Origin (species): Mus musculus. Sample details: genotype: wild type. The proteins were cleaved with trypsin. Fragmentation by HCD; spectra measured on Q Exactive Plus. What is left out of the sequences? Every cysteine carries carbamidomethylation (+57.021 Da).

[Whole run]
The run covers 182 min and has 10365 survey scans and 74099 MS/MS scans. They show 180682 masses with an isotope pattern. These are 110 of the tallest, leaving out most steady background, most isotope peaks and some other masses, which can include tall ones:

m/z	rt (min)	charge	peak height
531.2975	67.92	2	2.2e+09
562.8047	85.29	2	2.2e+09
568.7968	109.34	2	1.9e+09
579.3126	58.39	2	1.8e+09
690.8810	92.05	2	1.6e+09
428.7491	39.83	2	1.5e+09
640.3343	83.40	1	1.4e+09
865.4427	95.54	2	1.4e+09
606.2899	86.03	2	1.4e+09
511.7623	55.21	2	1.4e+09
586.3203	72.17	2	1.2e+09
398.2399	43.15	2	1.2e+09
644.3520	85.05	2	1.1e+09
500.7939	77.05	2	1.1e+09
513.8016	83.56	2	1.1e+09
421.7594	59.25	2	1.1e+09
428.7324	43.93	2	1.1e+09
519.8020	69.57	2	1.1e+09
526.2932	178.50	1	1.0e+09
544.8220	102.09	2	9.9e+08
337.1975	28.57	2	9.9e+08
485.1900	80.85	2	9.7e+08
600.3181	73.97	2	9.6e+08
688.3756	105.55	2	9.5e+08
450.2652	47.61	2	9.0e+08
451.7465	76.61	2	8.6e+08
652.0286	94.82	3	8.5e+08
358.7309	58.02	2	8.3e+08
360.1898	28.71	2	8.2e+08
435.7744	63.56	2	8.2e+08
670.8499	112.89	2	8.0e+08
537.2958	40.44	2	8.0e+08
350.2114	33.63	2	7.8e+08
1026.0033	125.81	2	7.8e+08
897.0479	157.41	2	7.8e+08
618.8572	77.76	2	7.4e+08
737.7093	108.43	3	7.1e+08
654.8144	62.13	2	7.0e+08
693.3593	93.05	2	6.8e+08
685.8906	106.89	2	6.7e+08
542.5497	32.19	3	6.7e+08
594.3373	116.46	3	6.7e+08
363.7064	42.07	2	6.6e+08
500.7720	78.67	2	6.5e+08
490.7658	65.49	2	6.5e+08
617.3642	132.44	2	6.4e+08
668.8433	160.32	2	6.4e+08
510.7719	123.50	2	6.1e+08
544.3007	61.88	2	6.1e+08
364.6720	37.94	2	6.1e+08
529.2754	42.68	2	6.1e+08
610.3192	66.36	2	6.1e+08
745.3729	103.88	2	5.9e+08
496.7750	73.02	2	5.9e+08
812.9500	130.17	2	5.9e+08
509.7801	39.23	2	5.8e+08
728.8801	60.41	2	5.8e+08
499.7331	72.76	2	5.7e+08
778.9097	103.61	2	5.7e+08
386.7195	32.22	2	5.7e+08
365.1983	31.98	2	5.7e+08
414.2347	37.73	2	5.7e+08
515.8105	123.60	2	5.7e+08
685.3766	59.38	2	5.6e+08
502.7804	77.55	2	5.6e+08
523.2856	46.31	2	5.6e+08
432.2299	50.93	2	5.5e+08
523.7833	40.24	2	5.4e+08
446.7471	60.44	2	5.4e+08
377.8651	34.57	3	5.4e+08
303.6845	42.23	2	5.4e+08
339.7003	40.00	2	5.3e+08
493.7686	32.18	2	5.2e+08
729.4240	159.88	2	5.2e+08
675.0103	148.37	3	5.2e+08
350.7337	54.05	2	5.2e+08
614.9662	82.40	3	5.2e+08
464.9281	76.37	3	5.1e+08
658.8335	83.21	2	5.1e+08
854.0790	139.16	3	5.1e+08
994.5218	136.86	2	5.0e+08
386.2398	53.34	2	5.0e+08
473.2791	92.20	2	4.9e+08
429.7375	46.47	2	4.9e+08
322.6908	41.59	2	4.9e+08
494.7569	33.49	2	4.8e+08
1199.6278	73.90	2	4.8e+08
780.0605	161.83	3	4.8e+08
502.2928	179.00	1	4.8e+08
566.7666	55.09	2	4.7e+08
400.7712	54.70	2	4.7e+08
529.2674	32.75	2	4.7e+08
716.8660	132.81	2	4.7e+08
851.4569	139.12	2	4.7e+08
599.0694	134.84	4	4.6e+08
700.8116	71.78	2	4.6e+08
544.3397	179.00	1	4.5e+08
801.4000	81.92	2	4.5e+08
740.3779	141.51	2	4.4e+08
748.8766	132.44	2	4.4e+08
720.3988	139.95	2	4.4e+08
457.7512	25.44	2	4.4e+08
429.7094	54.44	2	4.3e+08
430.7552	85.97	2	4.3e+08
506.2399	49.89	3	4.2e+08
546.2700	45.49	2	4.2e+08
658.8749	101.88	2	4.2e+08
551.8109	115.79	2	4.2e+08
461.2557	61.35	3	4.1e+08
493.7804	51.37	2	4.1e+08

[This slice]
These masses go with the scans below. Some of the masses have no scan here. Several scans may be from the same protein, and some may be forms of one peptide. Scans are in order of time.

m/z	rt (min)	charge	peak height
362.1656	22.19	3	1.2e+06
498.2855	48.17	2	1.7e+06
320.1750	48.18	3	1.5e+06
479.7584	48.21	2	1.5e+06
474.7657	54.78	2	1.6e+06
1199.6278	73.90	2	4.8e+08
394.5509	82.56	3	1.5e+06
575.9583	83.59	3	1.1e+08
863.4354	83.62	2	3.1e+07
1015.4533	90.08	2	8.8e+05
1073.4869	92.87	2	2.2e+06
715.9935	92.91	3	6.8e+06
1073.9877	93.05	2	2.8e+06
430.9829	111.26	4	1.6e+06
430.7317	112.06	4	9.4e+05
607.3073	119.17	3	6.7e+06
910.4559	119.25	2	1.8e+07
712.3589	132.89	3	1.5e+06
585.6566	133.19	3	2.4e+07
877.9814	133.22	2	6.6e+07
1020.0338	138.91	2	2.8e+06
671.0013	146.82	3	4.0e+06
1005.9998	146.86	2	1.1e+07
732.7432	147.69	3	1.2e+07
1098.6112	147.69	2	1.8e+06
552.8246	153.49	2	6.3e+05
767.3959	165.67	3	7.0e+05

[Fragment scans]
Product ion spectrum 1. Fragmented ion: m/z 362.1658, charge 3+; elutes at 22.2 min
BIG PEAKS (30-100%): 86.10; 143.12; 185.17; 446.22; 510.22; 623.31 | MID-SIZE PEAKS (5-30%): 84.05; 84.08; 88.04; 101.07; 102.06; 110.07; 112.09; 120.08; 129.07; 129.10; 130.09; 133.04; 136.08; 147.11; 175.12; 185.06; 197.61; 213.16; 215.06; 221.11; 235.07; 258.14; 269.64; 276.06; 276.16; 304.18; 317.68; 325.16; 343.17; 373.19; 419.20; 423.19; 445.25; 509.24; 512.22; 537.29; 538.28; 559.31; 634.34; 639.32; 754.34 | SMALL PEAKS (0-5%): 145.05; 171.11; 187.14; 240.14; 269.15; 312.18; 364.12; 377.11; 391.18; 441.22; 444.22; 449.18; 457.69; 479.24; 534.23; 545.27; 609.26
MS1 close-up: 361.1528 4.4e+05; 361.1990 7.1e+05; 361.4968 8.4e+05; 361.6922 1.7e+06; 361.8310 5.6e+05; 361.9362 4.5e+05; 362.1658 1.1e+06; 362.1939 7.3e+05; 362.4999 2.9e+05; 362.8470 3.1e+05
Peak assignments:
175.12 → y1
441.22 → y3
221.11 → y3++
538.28 → y4
269.64 → y4++
639.32 → y5
754.34 → y6
457.69 → y7++
171.11 → b2
449.18 → y7-NH3++
143.12 → a2
84.05 → Imm-E-H2O
88.04 → Imm-D
102.06 → Imm-E
110.07 → Imm-H
112.09 → Imm-R-NH3
133.04 → Imm-C(cam)
Possible identities:
* AVCDTPHER (90%)

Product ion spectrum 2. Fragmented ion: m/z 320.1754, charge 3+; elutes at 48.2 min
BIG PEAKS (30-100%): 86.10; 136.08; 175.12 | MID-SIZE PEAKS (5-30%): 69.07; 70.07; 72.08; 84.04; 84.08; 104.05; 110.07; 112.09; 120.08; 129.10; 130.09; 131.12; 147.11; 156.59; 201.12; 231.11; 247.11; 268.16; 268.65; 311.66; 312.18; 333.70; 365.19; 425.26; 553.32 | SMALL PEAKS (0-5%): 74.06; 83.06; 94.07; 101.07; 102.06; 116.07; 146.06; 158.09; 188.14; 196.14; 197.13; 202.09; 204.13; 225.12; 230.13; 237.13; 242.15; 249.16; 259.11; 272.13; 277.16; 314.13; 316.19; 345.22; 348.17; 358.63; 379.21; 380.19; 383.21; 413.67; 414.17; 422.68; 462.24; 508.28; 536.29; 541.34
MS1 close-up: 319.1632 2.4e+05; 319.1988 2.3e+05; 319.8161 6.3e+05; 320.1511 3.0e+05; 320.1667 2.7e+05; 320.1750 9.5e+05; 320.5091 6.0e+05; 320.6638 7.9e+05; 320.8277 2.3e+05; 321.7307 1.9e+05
Peak assignments:
175.12 → y1
312.18 → y2
156.59 → y2++
425.26 → y3
553.32 → y4
277.16 → y4++
333.70 → y5++
158.09 → y1-NH3
536.29 → y4-NH3
268.65 → y4-NH3++
102.06 → a1
242.15 → int IQ
379.21 → int QLH
84.04 → Imm-E-H2O
86.10 → Imm-L/I
101.07 → Imm-Q
110.07 → Imm-H
112.09 → Imm-R-NH3
136.08 → Imm-Y
Possible identities:
* EYIQLHR (99%)

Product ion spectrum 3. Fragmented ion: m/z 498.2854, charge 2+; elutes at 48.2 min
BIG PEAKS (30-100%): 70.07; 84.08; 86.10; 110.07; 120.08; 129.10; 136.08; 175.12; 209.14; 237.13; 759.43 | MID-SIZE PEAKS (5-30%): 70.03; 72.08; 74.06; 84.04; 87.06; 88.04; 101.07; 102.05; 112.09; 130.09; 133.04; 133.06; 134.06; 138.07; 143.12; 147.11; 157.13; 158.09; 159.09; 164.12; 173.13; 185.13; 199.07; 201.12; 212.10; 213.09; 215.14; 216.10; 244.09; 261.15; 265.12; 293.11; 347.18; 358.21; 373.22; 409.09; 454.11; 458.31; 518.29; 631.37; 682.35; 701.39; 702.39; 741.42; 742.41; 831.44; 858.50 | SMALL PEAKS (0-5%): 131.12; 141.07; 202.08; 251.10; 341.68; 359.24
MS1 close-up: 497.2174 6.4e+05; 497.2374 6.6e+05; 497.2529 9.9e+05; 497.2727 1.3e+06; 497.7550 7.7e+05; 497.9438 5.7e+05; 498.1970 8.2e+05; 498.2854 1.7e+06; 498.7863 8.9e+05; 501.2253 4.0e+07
Peak assignments:
175.12 → y1
518.29 → y4
631.37 → y5
759.43 → y6
858.50 → y7
237.13 → b2
158.09 → y1-NH3
741.42 → y6-H2O
742.41 → y6-NH3
347.18 → b3-H2O
209.14 → a2
215.14 → int IT
72.08 → Imm-V
74.06 → Imm-T
84.04 → Imm-E-H2O
86.10 → Imm-L/I
101.07 → Imm-Q
102.05 → Imm-E
110.07 → Imm-H
112.09 → Imm-R-NH3
Possible identities:
* HVQITIER (99%)

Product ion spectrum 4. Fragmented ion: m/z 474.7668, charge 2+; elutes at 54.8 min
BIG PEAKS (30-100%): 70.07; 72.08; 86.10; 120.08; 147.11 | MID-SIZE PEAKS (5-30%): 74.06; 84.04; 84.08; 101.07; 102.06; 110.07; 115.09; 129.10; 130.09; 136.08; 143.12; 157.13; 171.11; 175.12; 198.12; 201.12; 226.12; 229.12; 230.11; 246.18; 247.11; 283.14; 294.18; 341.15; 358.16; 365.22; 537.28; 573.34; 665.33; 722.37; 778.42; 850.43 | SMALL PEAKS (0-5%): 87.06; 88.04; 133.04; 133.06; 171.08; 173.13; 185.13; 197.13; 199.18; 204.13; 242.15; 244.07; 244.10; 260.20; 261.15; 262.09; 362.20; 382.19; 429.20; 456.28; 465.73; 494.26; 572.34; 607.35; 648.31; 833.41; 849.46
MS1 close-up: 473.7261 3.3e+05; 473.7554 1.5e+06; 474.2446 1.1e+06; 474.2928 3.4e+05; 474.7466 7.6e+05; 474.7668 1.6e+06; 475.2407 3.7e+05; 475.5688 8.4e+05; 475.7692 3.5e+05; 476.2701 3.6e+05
Peak assignments:
175.12 → y1
537.28 → y4
665.33 → y5
778.42 → y6
849.46 → y7
171.11 → b2
648.31 → y5-NH3
143.12 → a2
72.08 → Imm-V
84.04 → Imm-Q-NH3
86.10 → Imm-L/I
101.07 → Imm-Q
120.08 → Imm-F
Possible identities:
* VAIQSQFR (85%)
* AVQREAFK (5%)
The evidence is split between these peptides.

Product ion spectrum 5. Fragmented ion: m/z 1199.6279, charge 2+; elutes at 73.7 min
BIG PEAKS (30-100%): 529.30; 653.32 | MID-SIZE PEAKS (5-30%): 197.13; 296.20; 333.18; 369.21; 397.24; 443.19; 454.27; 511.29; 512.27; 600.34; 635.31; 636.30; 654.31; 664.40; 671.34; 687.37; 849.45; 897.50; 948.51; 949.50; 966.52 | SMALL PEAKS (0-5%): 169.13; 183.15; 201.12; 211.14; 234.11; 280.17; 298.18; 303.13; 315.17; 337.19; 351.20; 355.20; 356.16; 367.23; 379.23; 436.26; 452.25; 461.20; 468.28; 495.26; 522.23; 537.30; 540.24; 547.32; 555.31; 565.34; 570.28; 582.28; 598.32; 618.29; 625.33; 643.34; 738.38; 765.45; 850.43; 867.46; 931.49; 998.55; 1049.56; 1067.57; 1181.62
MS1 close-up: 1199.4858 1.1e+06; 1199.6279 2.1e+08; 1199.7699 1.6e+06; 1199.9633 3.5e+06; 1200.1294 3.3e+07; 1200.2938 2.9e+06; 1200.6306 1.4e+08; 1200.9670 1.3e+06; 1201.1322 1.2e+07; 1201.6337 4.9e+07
Peak assignments: -
Possible identities: no reliable match

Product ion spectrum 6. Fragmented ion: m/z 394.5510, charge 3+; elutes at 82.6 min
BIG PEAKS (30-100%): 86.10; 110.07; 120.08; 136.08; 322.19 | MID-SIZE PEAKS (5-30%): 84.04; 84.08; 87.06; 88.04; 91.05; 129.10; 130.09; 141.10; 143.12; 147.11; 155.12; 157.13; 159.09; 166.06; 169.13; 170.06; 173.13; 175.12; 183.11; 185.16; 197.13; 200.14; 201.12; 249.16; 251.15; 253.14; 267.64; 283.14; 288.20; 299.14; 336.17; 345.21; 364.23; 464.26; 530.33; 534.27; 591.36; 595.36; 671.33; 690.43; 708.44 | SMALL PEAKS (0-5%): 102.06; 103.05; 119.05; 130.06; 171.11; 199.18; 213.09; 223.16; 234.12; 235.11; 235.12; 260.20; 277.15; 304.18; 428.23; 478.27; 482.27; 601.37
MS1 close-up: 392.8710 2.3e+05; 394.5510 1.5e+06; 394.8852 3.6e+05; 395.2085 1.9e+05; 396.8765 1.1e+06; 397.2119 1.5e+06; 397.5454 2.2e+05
Peak assignments:
147.11 → y1
345.21 → y3
482.27 → y4
595.36 → y5
708.44 → y6
129.10 → y1-H2O
130.09 → y1-NH3
464.26 → y4-H2O
690.43 → y6-H2O
283.14 → a2
223.16 → int IH-CO
235.12 → int HP
249.16 → int YL-CO
251.15 → int IH
277.15 → int YL
336.17 → int HPT
364.23 → int LIH
84.08 → Imm-K-NH3
86.10 → Imm-L/I
110.07 → Imm-H
120.08 → Imm-F
136.08 → Imm-Y
Possible identities:
* FYYLIHPTK (80%)
* something else (20%)

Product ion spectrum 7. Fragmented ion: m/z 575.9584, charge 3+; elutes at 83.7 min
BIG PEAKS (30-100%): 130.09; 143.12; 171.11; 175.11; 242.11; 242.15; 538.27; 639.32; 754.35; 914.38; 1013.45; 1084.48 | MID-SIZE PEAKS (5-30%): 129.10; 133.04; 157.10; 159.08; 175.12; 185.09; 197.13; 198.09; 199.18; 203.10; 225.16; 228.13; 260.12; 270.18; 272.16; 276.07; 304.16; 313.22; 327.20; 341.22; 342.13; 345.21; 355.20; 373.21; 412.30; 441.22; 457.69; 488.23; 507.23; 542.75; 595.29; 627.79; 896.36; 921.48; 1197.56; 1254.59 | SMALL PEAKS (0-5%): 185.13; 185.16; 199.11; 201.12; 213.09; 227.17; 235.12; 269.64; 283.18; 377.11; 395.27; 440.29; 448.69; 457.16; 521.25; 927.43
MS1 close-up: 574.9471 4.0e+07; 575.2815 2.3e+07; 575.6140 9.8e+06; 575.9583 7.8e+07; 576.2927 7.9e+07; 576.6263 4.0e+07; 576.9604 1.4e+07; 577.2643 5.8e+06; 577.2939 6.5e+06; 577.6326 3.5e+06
Against scan 1, this peptide measures about 641.38 Da heavier. Recurring here: that scan's y1, y3, y4, y4++, y5, y6 and y7++.
Peak assignments:
175.12 → y1
304.16 → y2
441.22 → y3
538.27 → y4
269.64 → y4++
639.32 → y5
754.35 → y6
914.38 → y7
457.69 → y7++
1013.45 → y8
507.23 → y8++
1084.48 → y9
542.75 → y9++
1197.56 → y10
1254.59 → y11
627.79 → y11++
203.10 → b2
260.12 → b3
373.21 → b4
521.25 → y4-NH3
896.36 → y7-H2O
448.69 → y7-H2O++
185.09 → b2-H2O
242.11 → b3-H2O
355.20 → b4-H2O
175.11 → a2
345.21 → a4
129.10 → int VG-CO
143.12 → int GL-CO
157.10 → int VG
159.08 → int TG
171.11 → int GL
185.13 → int LA
199.11 → int TP
235.12 → int PH
242.15 → int GLA
270.18 → int GLV
272.16 → int TGL
276.07 → int CD
327.20 → int GLVG
341.22 → int VGLA
377.11 → int CDT
133.04 → Imm-C(cam)
Possible identities:
* TTGLVGLAVCDTPHER (99%)

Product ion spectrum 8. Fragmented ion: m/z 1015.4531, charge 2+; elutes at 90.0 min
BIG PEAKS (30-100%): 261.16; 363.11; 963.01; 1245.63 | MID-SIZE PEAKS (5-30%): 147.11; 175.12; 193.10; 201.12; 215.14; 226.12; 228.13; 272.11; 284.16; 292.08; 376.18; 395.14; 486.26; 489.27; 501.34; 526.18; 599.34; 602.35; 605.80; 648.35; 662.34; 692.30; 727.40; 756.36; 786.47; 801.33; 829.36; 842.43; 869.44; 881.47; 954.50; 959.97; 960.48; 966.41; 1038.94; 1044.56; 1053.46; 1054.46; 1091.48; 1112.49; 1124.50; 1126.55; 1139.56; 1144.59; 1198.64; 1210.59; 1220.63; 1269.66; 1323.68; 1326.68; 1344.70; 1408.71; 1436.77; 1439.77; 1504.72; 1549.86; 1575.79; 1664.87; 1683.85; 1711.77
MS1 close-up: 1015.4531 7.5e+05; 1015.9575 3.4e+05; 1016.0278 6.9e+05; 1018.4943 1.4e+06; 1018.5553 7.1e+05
Peak assignments:
147.11 → y1
501.34 → y5
1144.59 → y12
1245.63 → y13
1344.70 → y14
1504.72 → y15
292.08 → b2
363.11 → b3
526.18 → b4
599.34 → y6-NH3
1326.68 → y14-H2O
395.14 → int CAY
Possible identities:
* MCAYCVTEPSAGSDVAAIK (90%)

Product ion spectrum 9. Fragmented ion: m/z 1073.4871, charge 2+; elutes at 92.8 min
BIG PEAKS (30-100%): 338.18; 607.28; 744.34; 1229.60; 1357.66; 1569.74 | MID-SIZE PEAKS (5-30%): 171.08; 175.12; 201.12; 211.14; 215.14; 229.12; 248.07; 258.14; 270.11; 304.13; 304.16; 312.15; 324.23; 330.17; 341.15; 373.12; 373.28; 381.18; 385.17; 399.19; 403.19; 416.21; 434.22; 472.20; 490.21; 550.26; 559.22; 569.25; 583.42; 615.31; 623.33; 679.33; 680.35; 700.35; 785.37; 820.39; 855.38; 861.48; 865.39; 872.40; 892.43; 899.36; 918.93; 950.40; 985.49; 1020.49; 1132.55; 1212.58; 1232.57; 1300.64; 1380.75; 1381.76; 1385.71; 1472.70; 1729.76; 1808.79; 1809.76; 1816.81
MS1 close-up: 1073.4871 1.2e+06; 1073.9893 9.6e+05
Peak assignments:
175.12 → y1
338.18 → y2
550.26 → y4
607.28 → y5
744.34 → y6
872.40 → y7
985.49 → y8
1132.55 → y9
1229.60 → y10
615.31 → y10++
1300.64 → y11
1357.66 → y12
679.33 → y12++
1472.70 → y13
1569.74 → y14
785.37 → y14++
1729.76 → y15
865.39 → y15++
1816.81 → y16
229.12 → b2
330.17 → b3
1808.79 → b17
855.38 → y7-NH3
1212.58 → y10-NH3
312.15 → b3-H2O
399.19 → b4-H2O
559.22 → b5-H2O
899.36 → b9-H2O
201.12 → a2
215.14 → int LT
248.07 → int SC
270.11 → int PDG
341.15 → int PDGA
373.12 → int CPD
623.33 → int PFIQH
680.35 → int PFIQHG
Possible identities:
* N(deam)LTSCPDGAPFIQHGPDYR (98%)

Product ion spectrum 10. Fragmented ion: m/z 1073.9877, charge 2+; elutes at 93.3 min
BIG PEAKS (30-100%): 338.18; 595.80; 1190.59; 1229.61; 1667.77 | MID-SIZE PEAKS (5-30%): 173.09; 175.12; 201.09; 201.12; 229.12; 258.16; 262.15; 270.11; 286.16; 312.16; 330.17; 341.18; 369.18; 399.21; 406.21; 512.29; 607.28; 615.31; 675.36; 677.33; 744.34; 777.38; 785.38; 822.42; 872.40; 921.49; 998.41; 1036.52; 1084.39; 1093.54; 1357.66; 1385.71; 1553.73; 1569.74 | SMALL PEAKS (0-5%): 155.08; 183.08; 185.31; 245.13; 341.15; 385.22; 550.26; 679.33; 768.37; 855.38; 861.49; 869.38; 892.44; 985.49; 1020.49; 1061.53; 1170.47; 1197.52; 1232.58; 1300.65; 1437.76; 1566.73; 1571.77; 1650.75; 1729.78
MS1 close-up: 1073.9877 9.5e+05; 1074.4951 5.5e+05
Peak assignments:
175.12 → y1
338.18 → y2
550.26 → y4
607.28 → y5
744.34 → y6
872.40 → y7
985.49 → y8
1229.61 → y10
615.31 → y10++
1300.65 → y11
1357.66 → y12
679.33 → y12++
1569.74 → y14
785.38 → y14++
1729.78 → y15
229.12 → b2
330.17 → b3
855.38 → y7-NH3
312.16 → b3-H2O
201.12 → a2
270.11 → int PDG
341.15 → int PDGA
Possible identities:
* N(deam)LTSCPDGAPFIQHGPDYR with an M+1 precursor (90%)

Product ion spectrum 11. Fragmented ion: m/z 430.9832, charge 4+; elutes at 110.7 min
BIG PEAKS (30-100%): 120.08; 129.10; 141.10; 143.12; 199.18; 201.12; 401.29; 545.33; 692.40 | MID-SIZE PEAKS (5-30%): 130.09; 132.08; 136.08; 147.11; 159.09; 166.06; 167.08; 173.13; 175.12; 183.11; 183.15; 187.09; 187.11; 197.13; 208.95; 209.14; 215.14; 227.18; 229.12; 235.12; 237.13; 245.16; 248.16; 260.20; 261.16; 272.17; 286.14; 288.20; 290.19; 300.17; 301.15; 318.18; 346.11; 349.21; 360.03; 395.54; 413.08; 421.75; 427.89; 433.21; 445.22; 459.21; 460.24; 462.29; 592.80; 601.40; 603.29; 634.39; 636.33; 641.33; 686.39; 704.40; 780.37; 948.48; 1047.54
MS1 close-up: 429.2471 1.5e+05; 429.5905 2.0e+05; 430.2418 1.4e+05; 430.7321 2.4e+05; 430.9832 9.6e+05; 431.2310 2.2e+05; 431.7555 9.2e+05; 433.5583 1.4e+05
Peak assignments:
147.11 → y1
248.16 → y2
349.21 → y3
462.29 → y4
686.39 → y6
948.48 → y8
1047.54 → y9
592.80 → y10++
395.54 → y10+++
641.33 → y11++
427.89 → y11+++
460.24 → y12+++
229.12 → b2
129.10 → y1-H2O
130.09 → y1-NH3
201.12 → a2
120.08 → Imm-F
Possible identities:
* DLIPPHVN(deam)FSHLTTK with an M+1 precursor (75%)
* something else (25%)

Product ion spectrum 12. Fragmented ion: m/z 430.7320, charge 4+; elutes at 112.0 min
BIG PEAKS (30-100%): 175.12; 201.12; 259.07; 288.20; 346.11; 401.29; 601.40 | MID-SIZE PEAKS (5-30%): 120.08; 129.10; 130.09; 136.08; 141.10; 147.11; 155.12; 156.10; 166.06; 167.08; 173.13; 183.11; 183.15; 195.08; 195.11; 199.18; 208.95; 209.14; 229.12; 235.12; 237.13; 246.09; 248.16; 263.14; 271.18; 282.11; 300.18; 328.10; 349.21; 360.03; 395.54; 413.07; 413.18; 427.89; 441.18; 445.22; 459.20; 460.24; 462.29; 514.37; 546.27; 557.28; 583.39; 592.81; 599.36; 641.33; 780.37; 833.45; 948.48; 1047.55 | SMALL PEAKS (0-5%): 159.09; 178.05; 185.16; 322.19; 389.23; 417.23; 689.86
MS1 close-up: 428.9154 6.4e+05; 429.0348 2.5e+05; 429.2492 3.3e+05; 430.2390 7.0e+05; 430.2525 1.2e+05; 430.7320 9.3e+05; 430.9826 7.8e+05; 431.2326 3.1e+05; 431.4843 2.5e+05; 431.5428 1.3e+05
Peak assignments:
147.11 → y1
248.16 → y2
462.29 → y4
599.36 → y5
300.18 → y5++
833.45 → y7
417.23 → y7++
948.48 → y8
1047.55 → y9
592.81 → y10++
395.54 → y10+++
641.33 → y11++
427.89 → y11+++
689.86 → y12++
460.24 → y12+++
229.12 → b2
129.10 → y1-H2O
130.09 → y1-NH3
201.12 → a2
546.27 → int PPHVN(deam)
120.08 → Imm-F
Possible identities:
* DLIPPHVN(deam)FSHLTTK (99%)

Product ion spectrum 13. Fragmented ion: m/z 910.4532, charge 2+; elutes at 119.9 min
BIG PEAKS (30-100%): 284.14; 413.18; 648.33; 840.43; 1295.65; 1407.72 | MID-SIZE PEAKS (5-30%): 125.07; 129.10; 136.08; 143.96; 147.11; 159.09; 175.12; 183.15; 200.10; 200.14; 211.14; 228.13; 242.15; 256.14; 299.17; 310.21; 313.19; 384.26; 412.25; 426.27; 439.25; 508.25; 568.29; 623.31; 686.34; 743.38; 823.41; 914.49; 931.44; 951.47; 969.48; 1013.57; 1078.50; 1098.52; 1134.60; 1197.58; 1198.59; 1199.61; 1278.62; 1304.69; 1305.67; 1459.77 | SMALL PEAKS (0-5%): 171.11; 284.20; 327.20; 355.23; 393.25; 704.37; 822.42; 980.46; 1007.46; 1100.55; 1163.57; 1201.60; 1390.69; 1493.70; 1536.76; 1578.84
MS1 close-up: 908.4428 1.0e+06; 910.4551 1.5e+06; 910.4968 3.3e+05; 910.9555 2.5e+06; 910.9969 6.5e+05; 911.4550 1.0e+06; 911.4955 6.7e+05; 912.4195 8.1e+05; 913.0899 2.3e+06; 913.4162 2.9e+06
Peak assignments:
147.11 → y1
743.38 → y6
840.43 → y7
969.48 → y8
1098.52 → y9
1197.58 → y10
1407.72 → y12
704.37 → y12++
1536.76 → y13
284.14 → b2
413.18 → b3
623.31 → b5
980.46 → b8
129.10 → y1-H2O
823.41 → y7-NH3
951.47 → y8-H2O
1390.69 → y12-NH3
256.14 → a2
183.15 → int PL-CO
211.14 → int PL
310.21 → int PLV
439.25 → int EPLV
508.25 → int PPANQ
568.29 → int PLVEE
159.09 → Imm-W
Possible identities:
* PWEPLVEEPPANQWK (99%)

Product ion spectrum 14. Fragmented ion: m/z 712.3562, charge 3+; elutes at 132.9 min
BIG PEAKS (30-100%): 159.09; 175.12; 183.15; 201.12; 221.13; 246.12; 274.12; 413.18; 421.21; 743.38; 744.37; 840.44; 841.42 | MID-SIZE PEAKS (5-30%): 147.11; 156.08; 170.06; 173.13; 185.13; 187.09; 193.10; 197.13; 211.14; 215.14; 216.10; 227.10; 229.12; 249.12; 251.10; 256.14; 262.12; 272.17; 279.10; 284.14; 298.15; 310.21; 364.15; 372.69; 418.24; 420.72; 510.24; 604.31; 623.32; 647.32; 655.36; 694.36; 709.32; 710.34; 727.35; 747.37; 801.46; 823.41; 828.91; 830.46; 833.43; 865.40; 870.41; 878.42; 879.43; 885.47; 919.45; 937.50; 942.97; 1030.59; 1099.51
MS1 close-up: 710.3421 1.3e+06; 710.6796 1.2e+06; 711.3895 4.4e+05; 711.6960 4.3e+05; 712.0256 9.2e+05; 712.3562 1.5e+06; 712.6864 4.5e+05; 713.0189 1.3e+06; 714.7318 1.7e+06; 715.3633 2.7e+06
Peak assignments:
147.11 → y1
647.32 → y5
744.37 → y6
372.69 → y6++
841.42 → y7
421.21 → y7++
1099.51 → y9
727.35 → b5
937.50 → b7
298.15 → b2-NH3
710.34 → b5-NH3
828.91 → b14-H2O++
310.21 → int PLV
413.18 → int PWE
510.24 → int PWEP
623.32 → int PWEPL
159.09 → Imm-W
Possible identities:
* WKPWEPLVEEPPAN(deam)QWK (65%)
* WKPWEPLVEEPPANQ(deam)WK (20%)
* something else (15%)
The peaks do not settle the modification site.

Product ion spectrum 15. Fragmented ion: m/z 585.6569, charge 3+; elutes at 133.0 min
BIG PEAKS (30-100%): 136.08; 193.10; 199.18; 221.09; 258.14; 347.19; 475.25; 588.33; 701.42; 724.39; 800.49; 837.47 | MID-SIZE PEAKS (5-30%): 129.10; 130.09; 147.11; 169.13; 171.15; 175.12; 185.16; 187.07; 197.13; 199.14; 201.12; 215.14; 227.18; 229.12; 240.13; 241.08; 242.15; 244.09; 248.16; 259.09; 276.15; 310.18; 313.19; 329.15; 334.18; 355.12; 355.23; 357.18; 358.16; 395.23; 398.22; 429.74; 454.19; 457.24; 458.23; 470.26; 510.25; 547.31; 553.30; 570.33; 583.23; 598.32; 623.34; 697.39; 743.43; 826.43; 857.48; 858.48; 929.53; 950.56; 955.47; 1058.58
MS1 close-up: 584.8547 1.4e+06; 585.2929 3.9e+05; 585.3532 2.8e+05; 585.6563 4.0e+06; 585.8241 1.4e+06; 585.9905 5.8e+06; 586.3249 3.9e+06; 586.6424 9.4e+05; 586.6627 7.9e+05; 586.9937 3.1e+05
Peak assignments:
147.11 → y1
276.15 → y2
347.19 → y3
475.25 → y4
588.33 → y5
701.42 → y6
800.49 → y7
929.53 → y8
1058.58 → y9
227.18 → b2
355.23 → b3
598.32 → b6
697.39 → b7
826.43 → b8
955.47 → b9
129.10 → y1-H2O
130.09 → y1-NH3
258.14 → y2-H2O
457.24 → y4-H2O
458.23 → y4-NH3
570.33 → y5-H2O
395.23 → b4-NH3
199.18 → a2
187.07 → int GE
201.12 → int EV-CO
229.12 → int EV
241.08 → int EE-H2O
242.15 → int LQ
244.09 → int GGE
259.09 → int EE
313.19 → int LQA
329.15 → int QAE
358.16 → int EVE
Possible identities:
* LLQGGEVEEVILQAEK (99%)

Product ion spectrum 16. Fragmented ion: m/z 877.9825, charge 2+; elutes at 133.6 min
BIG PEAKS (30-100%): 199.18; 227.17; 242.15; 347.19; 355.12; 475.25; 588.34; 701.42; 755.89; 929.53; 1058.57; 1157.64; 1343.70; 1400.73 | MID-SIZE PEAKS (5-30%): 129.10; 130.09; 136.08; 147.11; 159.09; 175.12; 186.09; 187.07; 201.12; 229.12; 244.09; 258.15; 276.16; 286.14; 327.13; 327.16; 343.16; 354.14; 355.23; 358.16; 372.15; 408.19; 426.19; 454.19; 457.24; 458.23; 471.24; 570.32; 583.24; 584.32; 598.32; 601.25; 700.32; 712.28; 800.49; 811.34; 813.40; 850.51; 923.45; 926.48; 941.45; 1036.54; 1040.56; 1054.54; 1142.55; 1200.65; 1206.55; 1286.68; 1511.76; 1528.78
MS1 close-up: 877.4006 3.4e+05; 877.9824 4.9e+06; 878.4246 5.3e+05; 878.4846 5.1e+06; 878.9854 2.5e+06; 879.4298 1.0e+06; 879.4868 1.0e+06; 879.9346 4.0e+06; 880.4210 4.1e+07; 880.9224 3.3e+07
Same neutral mass as scan 15, at another charge. Recurring here: that scan's y2, y3, y4, y5, y6, y7, y8 and y9.
Peak assignments:
147.11 → y1
276.16 → y2
347.19 → y3
475.25 → y4
588.34 → y5
701.42 → y6
800.49 → y7
929.53 → y8
1058.57 → y9
1157.64 → y10
1286.68 → y11
1343.70 → y12
1400.73 → y13
1528.78 → y14
227.17 → b2
355.23 → b3
598.32 → b6
1054.54 → b10
129.10 → y1-H2O
130.09 → y1-NH3
258.15 → y2-H2O
457.24 → y4-H2O
458.23 → y4-NH3
570.32 → y5-H2O
1040.56 → y9-H2O
1511.76 → y14-NH3
755.89 → y14-H2O++
1036.54 → b10-H2O
199.18 → a2
186.09 → int QG
187.07 → int GE
201.12 → int EV-CO
229.12 → int EV
242.15 → int LQ
244.09 → int GGE
286.14 → int GEV
343.16 → int GGEV
358.16 → int EVE
372.15 → int QGGE
471.24 → int EEVI
Possible identities:
* LLQGGEVEEVILQAEK (99%)

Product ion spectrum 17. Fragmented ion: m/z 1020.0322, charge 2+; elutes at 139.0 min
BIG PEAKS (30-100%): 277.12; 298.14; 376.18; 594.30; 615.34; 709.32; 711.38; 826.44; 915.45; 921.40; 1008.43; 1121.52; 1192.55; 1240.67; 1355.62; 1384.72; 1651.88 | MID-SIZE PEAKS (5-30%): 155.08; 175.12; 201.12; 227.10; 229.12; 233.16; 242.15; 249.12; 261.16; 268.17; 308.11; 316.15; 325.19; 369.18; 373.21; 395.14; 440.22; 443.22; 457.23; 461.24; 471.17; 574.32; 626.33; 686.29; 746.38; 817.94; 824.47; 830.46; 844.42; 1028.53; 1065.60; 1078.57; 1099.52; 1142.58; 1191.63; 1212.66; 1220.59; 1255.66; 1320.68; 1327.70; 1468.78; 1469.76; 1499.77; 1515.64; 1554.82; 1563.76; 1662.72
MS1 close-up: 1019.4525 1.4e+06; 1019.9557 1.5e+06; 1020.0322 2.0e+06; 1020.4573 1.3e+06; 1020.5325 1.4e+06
Peak assignments:
461.24 → y4
574.32 → y5
824.47 → y7
1065.60 → y9
1212.66 → y10
1384.72 → y12
1554.82 → y14
1651.88 → y15
826.44 → y15++
229.12 → b2
316.15 → b3
711.38 → b8
1327.70 → b13
443.22 → y4-H2O
817.94 → y15-NH3++
298.14 → b3-H2O
369.18 → b4-H2O
201.12 → a2
268.17 → int PGL
325.19 → int PGLG
376.18 → int DFL
Possible identities:
* IDSAPGLGDFLQLHIEQGK with an M+1 precursor (90%)

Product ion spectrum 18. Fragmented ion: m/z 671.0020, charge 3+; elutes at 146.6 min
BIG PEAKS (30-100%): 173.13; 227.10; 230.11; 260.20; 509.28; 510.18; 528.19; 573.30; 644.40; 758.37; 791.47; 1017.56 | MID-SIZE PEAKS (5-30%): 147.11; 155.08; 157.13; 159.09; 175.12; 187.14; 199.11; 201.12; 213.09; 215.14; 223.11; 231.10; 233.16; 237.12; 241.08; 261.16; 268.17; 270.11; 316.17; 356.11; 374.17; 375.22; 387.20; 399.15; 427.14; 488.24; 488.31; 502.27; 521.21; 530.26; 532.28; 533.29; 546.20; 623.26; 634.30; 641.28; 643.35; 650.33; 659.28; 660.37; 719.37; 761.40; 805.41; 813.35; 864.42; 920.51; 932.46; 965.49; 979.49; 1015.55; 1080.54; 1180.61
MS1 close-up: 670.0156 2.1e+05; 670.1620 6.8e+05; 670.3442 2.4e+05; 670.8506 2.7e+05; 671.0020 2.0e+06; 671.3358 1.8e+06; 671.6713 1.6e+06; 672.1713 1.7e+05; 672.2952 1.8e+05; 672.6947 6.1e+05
Peak assignments:
147.11 → y1
260.20 → y2
375.22 → y3
488.31 → y4
644.40 → y6
791.47 → y7
920.51 → y8
1017.56 → y9
509.28 → y9++
1180.61 → y10
546.20 → b5
659.28 → b6
932.46 → y17-H2O++
241.08 → b2-H2O
356.11 → b3-H2O
427.14 → b4-H2O
528.19 → b5-H2O
641.28 → b6-H2O
813.35 → b8-H2O
231.10 → a2
374.17 → int PEF
530.26 → int PEFGV
643.35 → int PEFGVL
Possible identities:
* EEN(deam)ATIATYPEFGVLDLK (90%)

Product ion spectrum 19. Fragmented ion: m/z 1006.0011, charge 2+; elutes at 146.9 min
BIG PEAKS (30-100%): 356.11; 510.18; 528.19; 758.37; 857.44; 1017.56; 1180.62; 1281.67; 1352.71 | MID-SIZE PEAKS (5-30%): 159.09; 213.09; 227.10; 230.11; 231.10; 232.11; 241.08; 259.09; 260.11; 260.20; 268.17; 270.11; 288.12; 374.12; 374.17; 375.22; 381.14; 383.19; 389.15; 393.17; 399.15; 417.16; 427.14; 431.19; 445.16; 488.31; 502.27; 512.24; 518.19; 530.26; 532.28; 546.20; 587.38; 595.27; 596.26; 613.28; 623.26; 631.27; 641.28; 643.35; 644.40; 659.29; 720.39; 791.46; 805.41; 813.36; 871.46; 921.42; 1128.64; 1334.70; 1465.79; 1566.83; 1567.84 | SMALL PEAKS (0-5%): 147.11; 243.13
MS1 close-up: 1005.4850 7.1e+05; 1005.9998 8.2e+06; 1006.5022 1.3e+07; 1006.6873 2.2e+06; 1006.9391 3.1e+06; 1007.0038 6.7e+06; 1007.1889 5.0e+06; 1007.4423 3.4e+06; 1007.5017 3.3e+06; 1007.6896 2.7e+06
Same neutral mass as scan 18, at another charge and at about the same time. Shared peaks include scan 18's y1, y2, y3, y4, y6, y7, y9 and y10.
Peak assignments:
147.11 → y1
260.20 → y2
375.22 → y3
488.31 → y4
587.38 → y5
644.40 → y6
791.46 → y7
1017.56 → y9
1180.62 → y10
1281.67 → y11
1352.71 → y12
1465.79 → y13
1566.83 → y14
259.09 → b2
374.12 → b3
445.16 → b4
546.20 → b5
659.29 → b6
1334.70 → y12-H2O
241.08 → b2-H2O
356.11 → b3-H2O
427.14 → b4-H2O
528.19 → b5-H2O
641.28 → b6-H2O
813.36 → b8-H2O
231.10 → a2
417.16 → a4
227.10 → int PE
270.11 → int N(deam)AT-H2O
288.12 → int N(deam)AT
374.17 → int PEF
431.19 → int PEFG
530.26 → int PEFGV
643.35 → int PEFGVL
1567.84 → y14 isotope
Possible identities:
* EEN(deam)ATIATYPEFGVLDLK (99%)

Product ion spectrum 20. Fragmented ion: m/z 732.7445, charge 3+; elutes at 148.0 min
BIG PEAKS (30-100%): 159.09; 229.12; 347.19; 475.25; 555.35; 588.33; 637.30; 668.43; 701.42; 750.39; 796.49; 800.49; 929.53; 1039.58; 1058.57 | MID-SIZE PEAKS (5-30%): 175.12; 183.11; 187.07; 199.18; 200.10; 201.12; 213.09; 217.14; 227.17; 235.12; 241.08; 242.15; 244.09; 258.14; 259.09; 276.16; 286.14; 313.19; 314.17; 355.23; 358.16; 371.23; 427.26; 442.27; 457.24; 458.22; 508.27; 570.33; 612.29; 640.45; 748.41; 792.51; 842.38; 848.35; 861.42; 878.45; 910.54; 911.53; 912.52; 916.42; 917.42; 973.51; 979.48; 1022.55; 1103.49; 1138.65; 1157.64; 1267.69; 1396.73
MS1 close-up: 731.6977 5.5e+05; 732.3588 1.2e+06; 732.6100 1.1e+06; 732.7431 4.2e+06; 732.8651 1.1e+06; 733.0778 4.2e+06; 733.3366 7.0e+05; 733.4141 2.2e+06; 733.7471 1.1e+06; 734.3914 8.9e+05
Against scan 16, this peptide measures about 441.26 Da heavier. Shared peaks include that scan's y3, y4, y5, y6, y7, y8, y9 and y10. Shifted by that mass: scan 16's b2 to 668.43 (b6 here), b3 to 796.49 (b7 here), b6 to 1039.58 (b10 here).
Peak assignments:
276.16 → y2
347.19 → y3
475.25 → y4
588.33 → y5
701.42 → y6
800.49 → y7
929.53 → y8
1058.57 → y9
1157.64 → y10
371.23 → b3
555.35 → b5
668.43 → b6
796.49 → b7
427.26 → b8++
910.54 → b9
1039.58 → b10
1138.65 → b11
1267.69 → b12
1396.73 → b13
748.41 → b14++
258.14 → y2-H2O
457.24 → y4-H2O
458.22 → y4-NH3
570.33 → y5-H2O
1022.55 → b10-NH3
187.07 → int GE
199.18 → int LL-CO
200.10 → int QA
201.12 → int EV-CO
227.17 → int LL
229.12 → int EV
241.08 → int EE-H2O
242.15 → int LQ
244.09 → int GGE
259.09 → int EE
286.14 → int GEV
313.19 → int LQA
314.17 → int LEA
355.23 → int LLQ
358.16 → int EVE
Possible identities:
* KLEALLQGGEVEEVILQAEK (99%)

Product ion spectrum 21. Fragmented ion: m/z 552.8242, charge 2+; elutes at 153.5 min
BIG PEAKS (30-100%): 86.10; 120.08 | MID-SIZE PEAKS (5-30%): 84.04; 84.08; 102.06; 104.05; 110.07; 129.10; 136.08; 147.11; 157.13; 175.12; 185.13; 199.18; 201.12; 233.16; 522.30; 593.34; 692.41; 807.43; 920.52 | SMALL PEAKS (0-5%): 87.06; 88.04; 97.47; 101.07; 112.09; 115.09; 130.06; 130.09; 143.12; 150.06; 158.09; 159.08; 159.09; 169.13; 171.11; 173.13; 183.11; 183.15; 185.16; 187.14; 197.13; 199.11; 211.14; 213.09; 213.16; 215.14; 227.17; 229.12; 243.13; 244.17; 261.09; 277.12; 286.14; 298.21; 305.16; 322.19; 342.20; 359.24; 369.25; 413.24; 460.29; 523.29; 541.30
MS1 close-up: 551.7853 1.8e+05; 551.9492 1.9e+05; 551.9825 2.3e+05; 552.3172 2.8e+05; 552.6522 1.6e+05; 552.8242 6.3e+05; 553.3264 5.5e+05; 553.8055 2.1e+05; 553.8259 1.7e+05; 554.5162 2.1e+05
Peak assignments:
175.12 → y1
322.19 → y2
522.30 → y4
593.34 → y5
692.41 → y6
807.43 → y7
920.52 → y8
185.13 → b2
298.21 → b3
413.24 → b4
158.09 → y1-NH3
305.16 → y2-NH3
157.13 → a2
143.12 → int VA-CO
159.08 → int AS
171.11 → int VA
173.13 → int SL-CO
183.11 → int SL-H2O
199.18 → int LL-CO
201.12 → int SL
227.17 → int LL
229.12 → int LD
286.14 → int DVA
86.10 → Imm-L/I
88.04 → Imm-D
112.09 → Imm-R-NH3
120.08 → Imm-F
Possible identities:
* ALLDVASLFR (99%)

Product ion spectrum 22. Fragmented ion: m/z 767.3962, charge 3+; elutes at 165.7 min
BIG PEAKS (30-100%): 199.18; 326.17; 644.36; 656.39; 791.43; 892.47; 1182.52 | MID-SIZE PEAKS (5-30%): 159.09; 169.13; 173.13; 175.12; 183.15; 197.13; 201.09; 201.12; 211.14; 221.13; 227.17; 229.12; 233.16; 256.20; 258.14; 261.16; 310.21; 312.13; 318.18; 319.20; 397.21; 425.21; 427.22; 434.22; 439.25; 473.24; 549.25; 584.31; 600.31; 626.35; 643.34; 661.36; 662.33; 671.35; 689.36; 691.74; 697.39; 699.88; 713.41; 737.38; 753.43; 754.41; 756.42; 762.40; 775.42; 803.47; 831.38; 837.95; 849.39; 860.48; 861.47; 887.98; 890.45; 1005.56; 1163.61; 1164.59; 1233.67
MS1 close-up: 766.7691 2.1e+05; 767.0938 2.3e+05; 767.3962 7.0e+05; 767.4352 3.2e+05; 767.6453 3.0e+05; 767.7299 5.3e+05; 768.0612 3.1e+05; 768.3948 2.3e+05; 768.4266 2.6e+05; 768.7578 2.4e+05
Peak assignments:
319.20 → y3
434.22 → y4
644.36 → y6
791.43 → y7
892.47 → y8
1005.56 → y9
1233.67 → y11
261.16 → b2
318.18 → b3
689.36 → b8
849.39 → b9
1182.52 → b12
201.12 → y2-NH3
626.35 → y6-H2O
600.31 → b7-H2O
671.35 → b8-H2O
831.38 → b9-H2O
233.16 → a2
183.15 → int PL-CO
199.18 → int LL-CO
211.14 → int PL
227.17 → int LL
229.12 → int DL
326.17 → int PLD
427.22 → int PLDT
473.24 → int FPLD
Possible identities:
* FLGAGTAACFADLLTFPLDTAK (99%)

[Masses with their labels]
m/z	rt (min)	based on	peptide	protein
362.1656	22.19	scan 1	AVCDTPHER	Ndufa5
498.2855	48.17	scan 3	HVQITIER	Vwa8
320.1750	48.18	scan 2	EYIQLHR	Vwa8
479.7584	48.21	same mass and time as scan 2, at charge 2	EYIQLHR	Vwa8
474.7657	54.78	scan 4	VAIQSQFR	Pcp4
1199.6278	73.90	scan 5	unlabelled	-
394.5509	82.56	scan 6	FYYLIHPTK (uncertain)	Hapln1, if the peptide is right
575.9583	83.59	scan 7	TTGLVGLAVCDTPHER	Ndufa5
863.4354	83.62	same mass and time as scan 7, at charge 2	TTGLVGLAVCDTPHER	Ndufa5
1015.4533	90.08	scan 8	MCAYCVTEPSAGSDVAAIK	Acadm
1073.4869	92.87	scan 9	N(deam)LTSCPDGAPFIQHGPDYR	Atp1b3
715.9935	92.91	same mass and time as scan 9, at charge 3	N(deam)LTSCPDGAPFIQHGPDYR	Atp1b3
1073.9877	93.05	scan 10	N(deam)LTSCPDGAPFIQHGPDYR with an M+1 precursor	Atp1b3
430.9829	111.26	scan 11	DLIPPHVN(deam)FSHLTTK with an M+1 precursor (uncertain)	Slc6a17, if the peptide is right
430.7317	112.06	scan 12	DLIPPHVN(deam)FSHLTTK	Slc6a17
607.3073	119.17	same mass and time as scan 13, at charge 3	PWEPLVEEPPANQWK	Ndufa5
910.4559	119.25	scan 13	PWEPLVEEPPANQWK	Ndufa5
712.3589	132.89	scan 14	WKPWEPLVEEPPAN(deam)QWK (site uncertain)	Ndufa5
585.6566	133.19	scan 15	LLQGGEVEEVILQAEK	Ndufa5
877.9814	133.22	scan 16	LLQGGEVEEVILQAEK	Ndufa5
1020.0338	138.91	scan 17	IDSAPGLGDFLQLHIEQGK with an M+1 precursor	Nrxn3
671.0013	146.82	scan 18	EEN(deam)ATIATYPEFGVLDLK	Atp1b3
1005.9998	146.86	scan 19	EEN(deam)ATIATYPEFGVLDLK	Atp1b3
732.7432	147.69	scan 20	KLEALLQGGEVEEVILQAEK	Ndufa5
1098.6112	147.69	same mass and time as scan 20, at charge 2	KLEALLQGGEVEEVILQAEK	Ndufa5
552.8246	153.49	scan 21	ALLDVASLFR	Cpt1c
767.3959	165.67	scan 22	FLGAGTAACFADLLTFPLDTAK	Ucp3

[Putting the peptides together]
- Scans 1, 7, 13, 14, 15, 16 and 20: 6 peptides of NADH dehydrogenase [ubiquinone] 1 alpha subcomplex subunit 5 (Ndufa5, Q9CPP6). These scans cover residues 8-23, 67-86 and 97-113 of its 116 residues.
- Scans 2 and 3: 2 peptides of von Willebrand factor A domain-containing protein 8 (Vwa8, Q8CC88). These scans cover residues 802-808 and 1535-1542 of its 1905 residues.
- Scans 9, 10, 18 and 19: 2 peptides of Sodium/potassium-transporting ATPase subunit beta-3 (Atp1b3, P97370). These scans cover residues 124-142 and 195-212 of its 278 residues.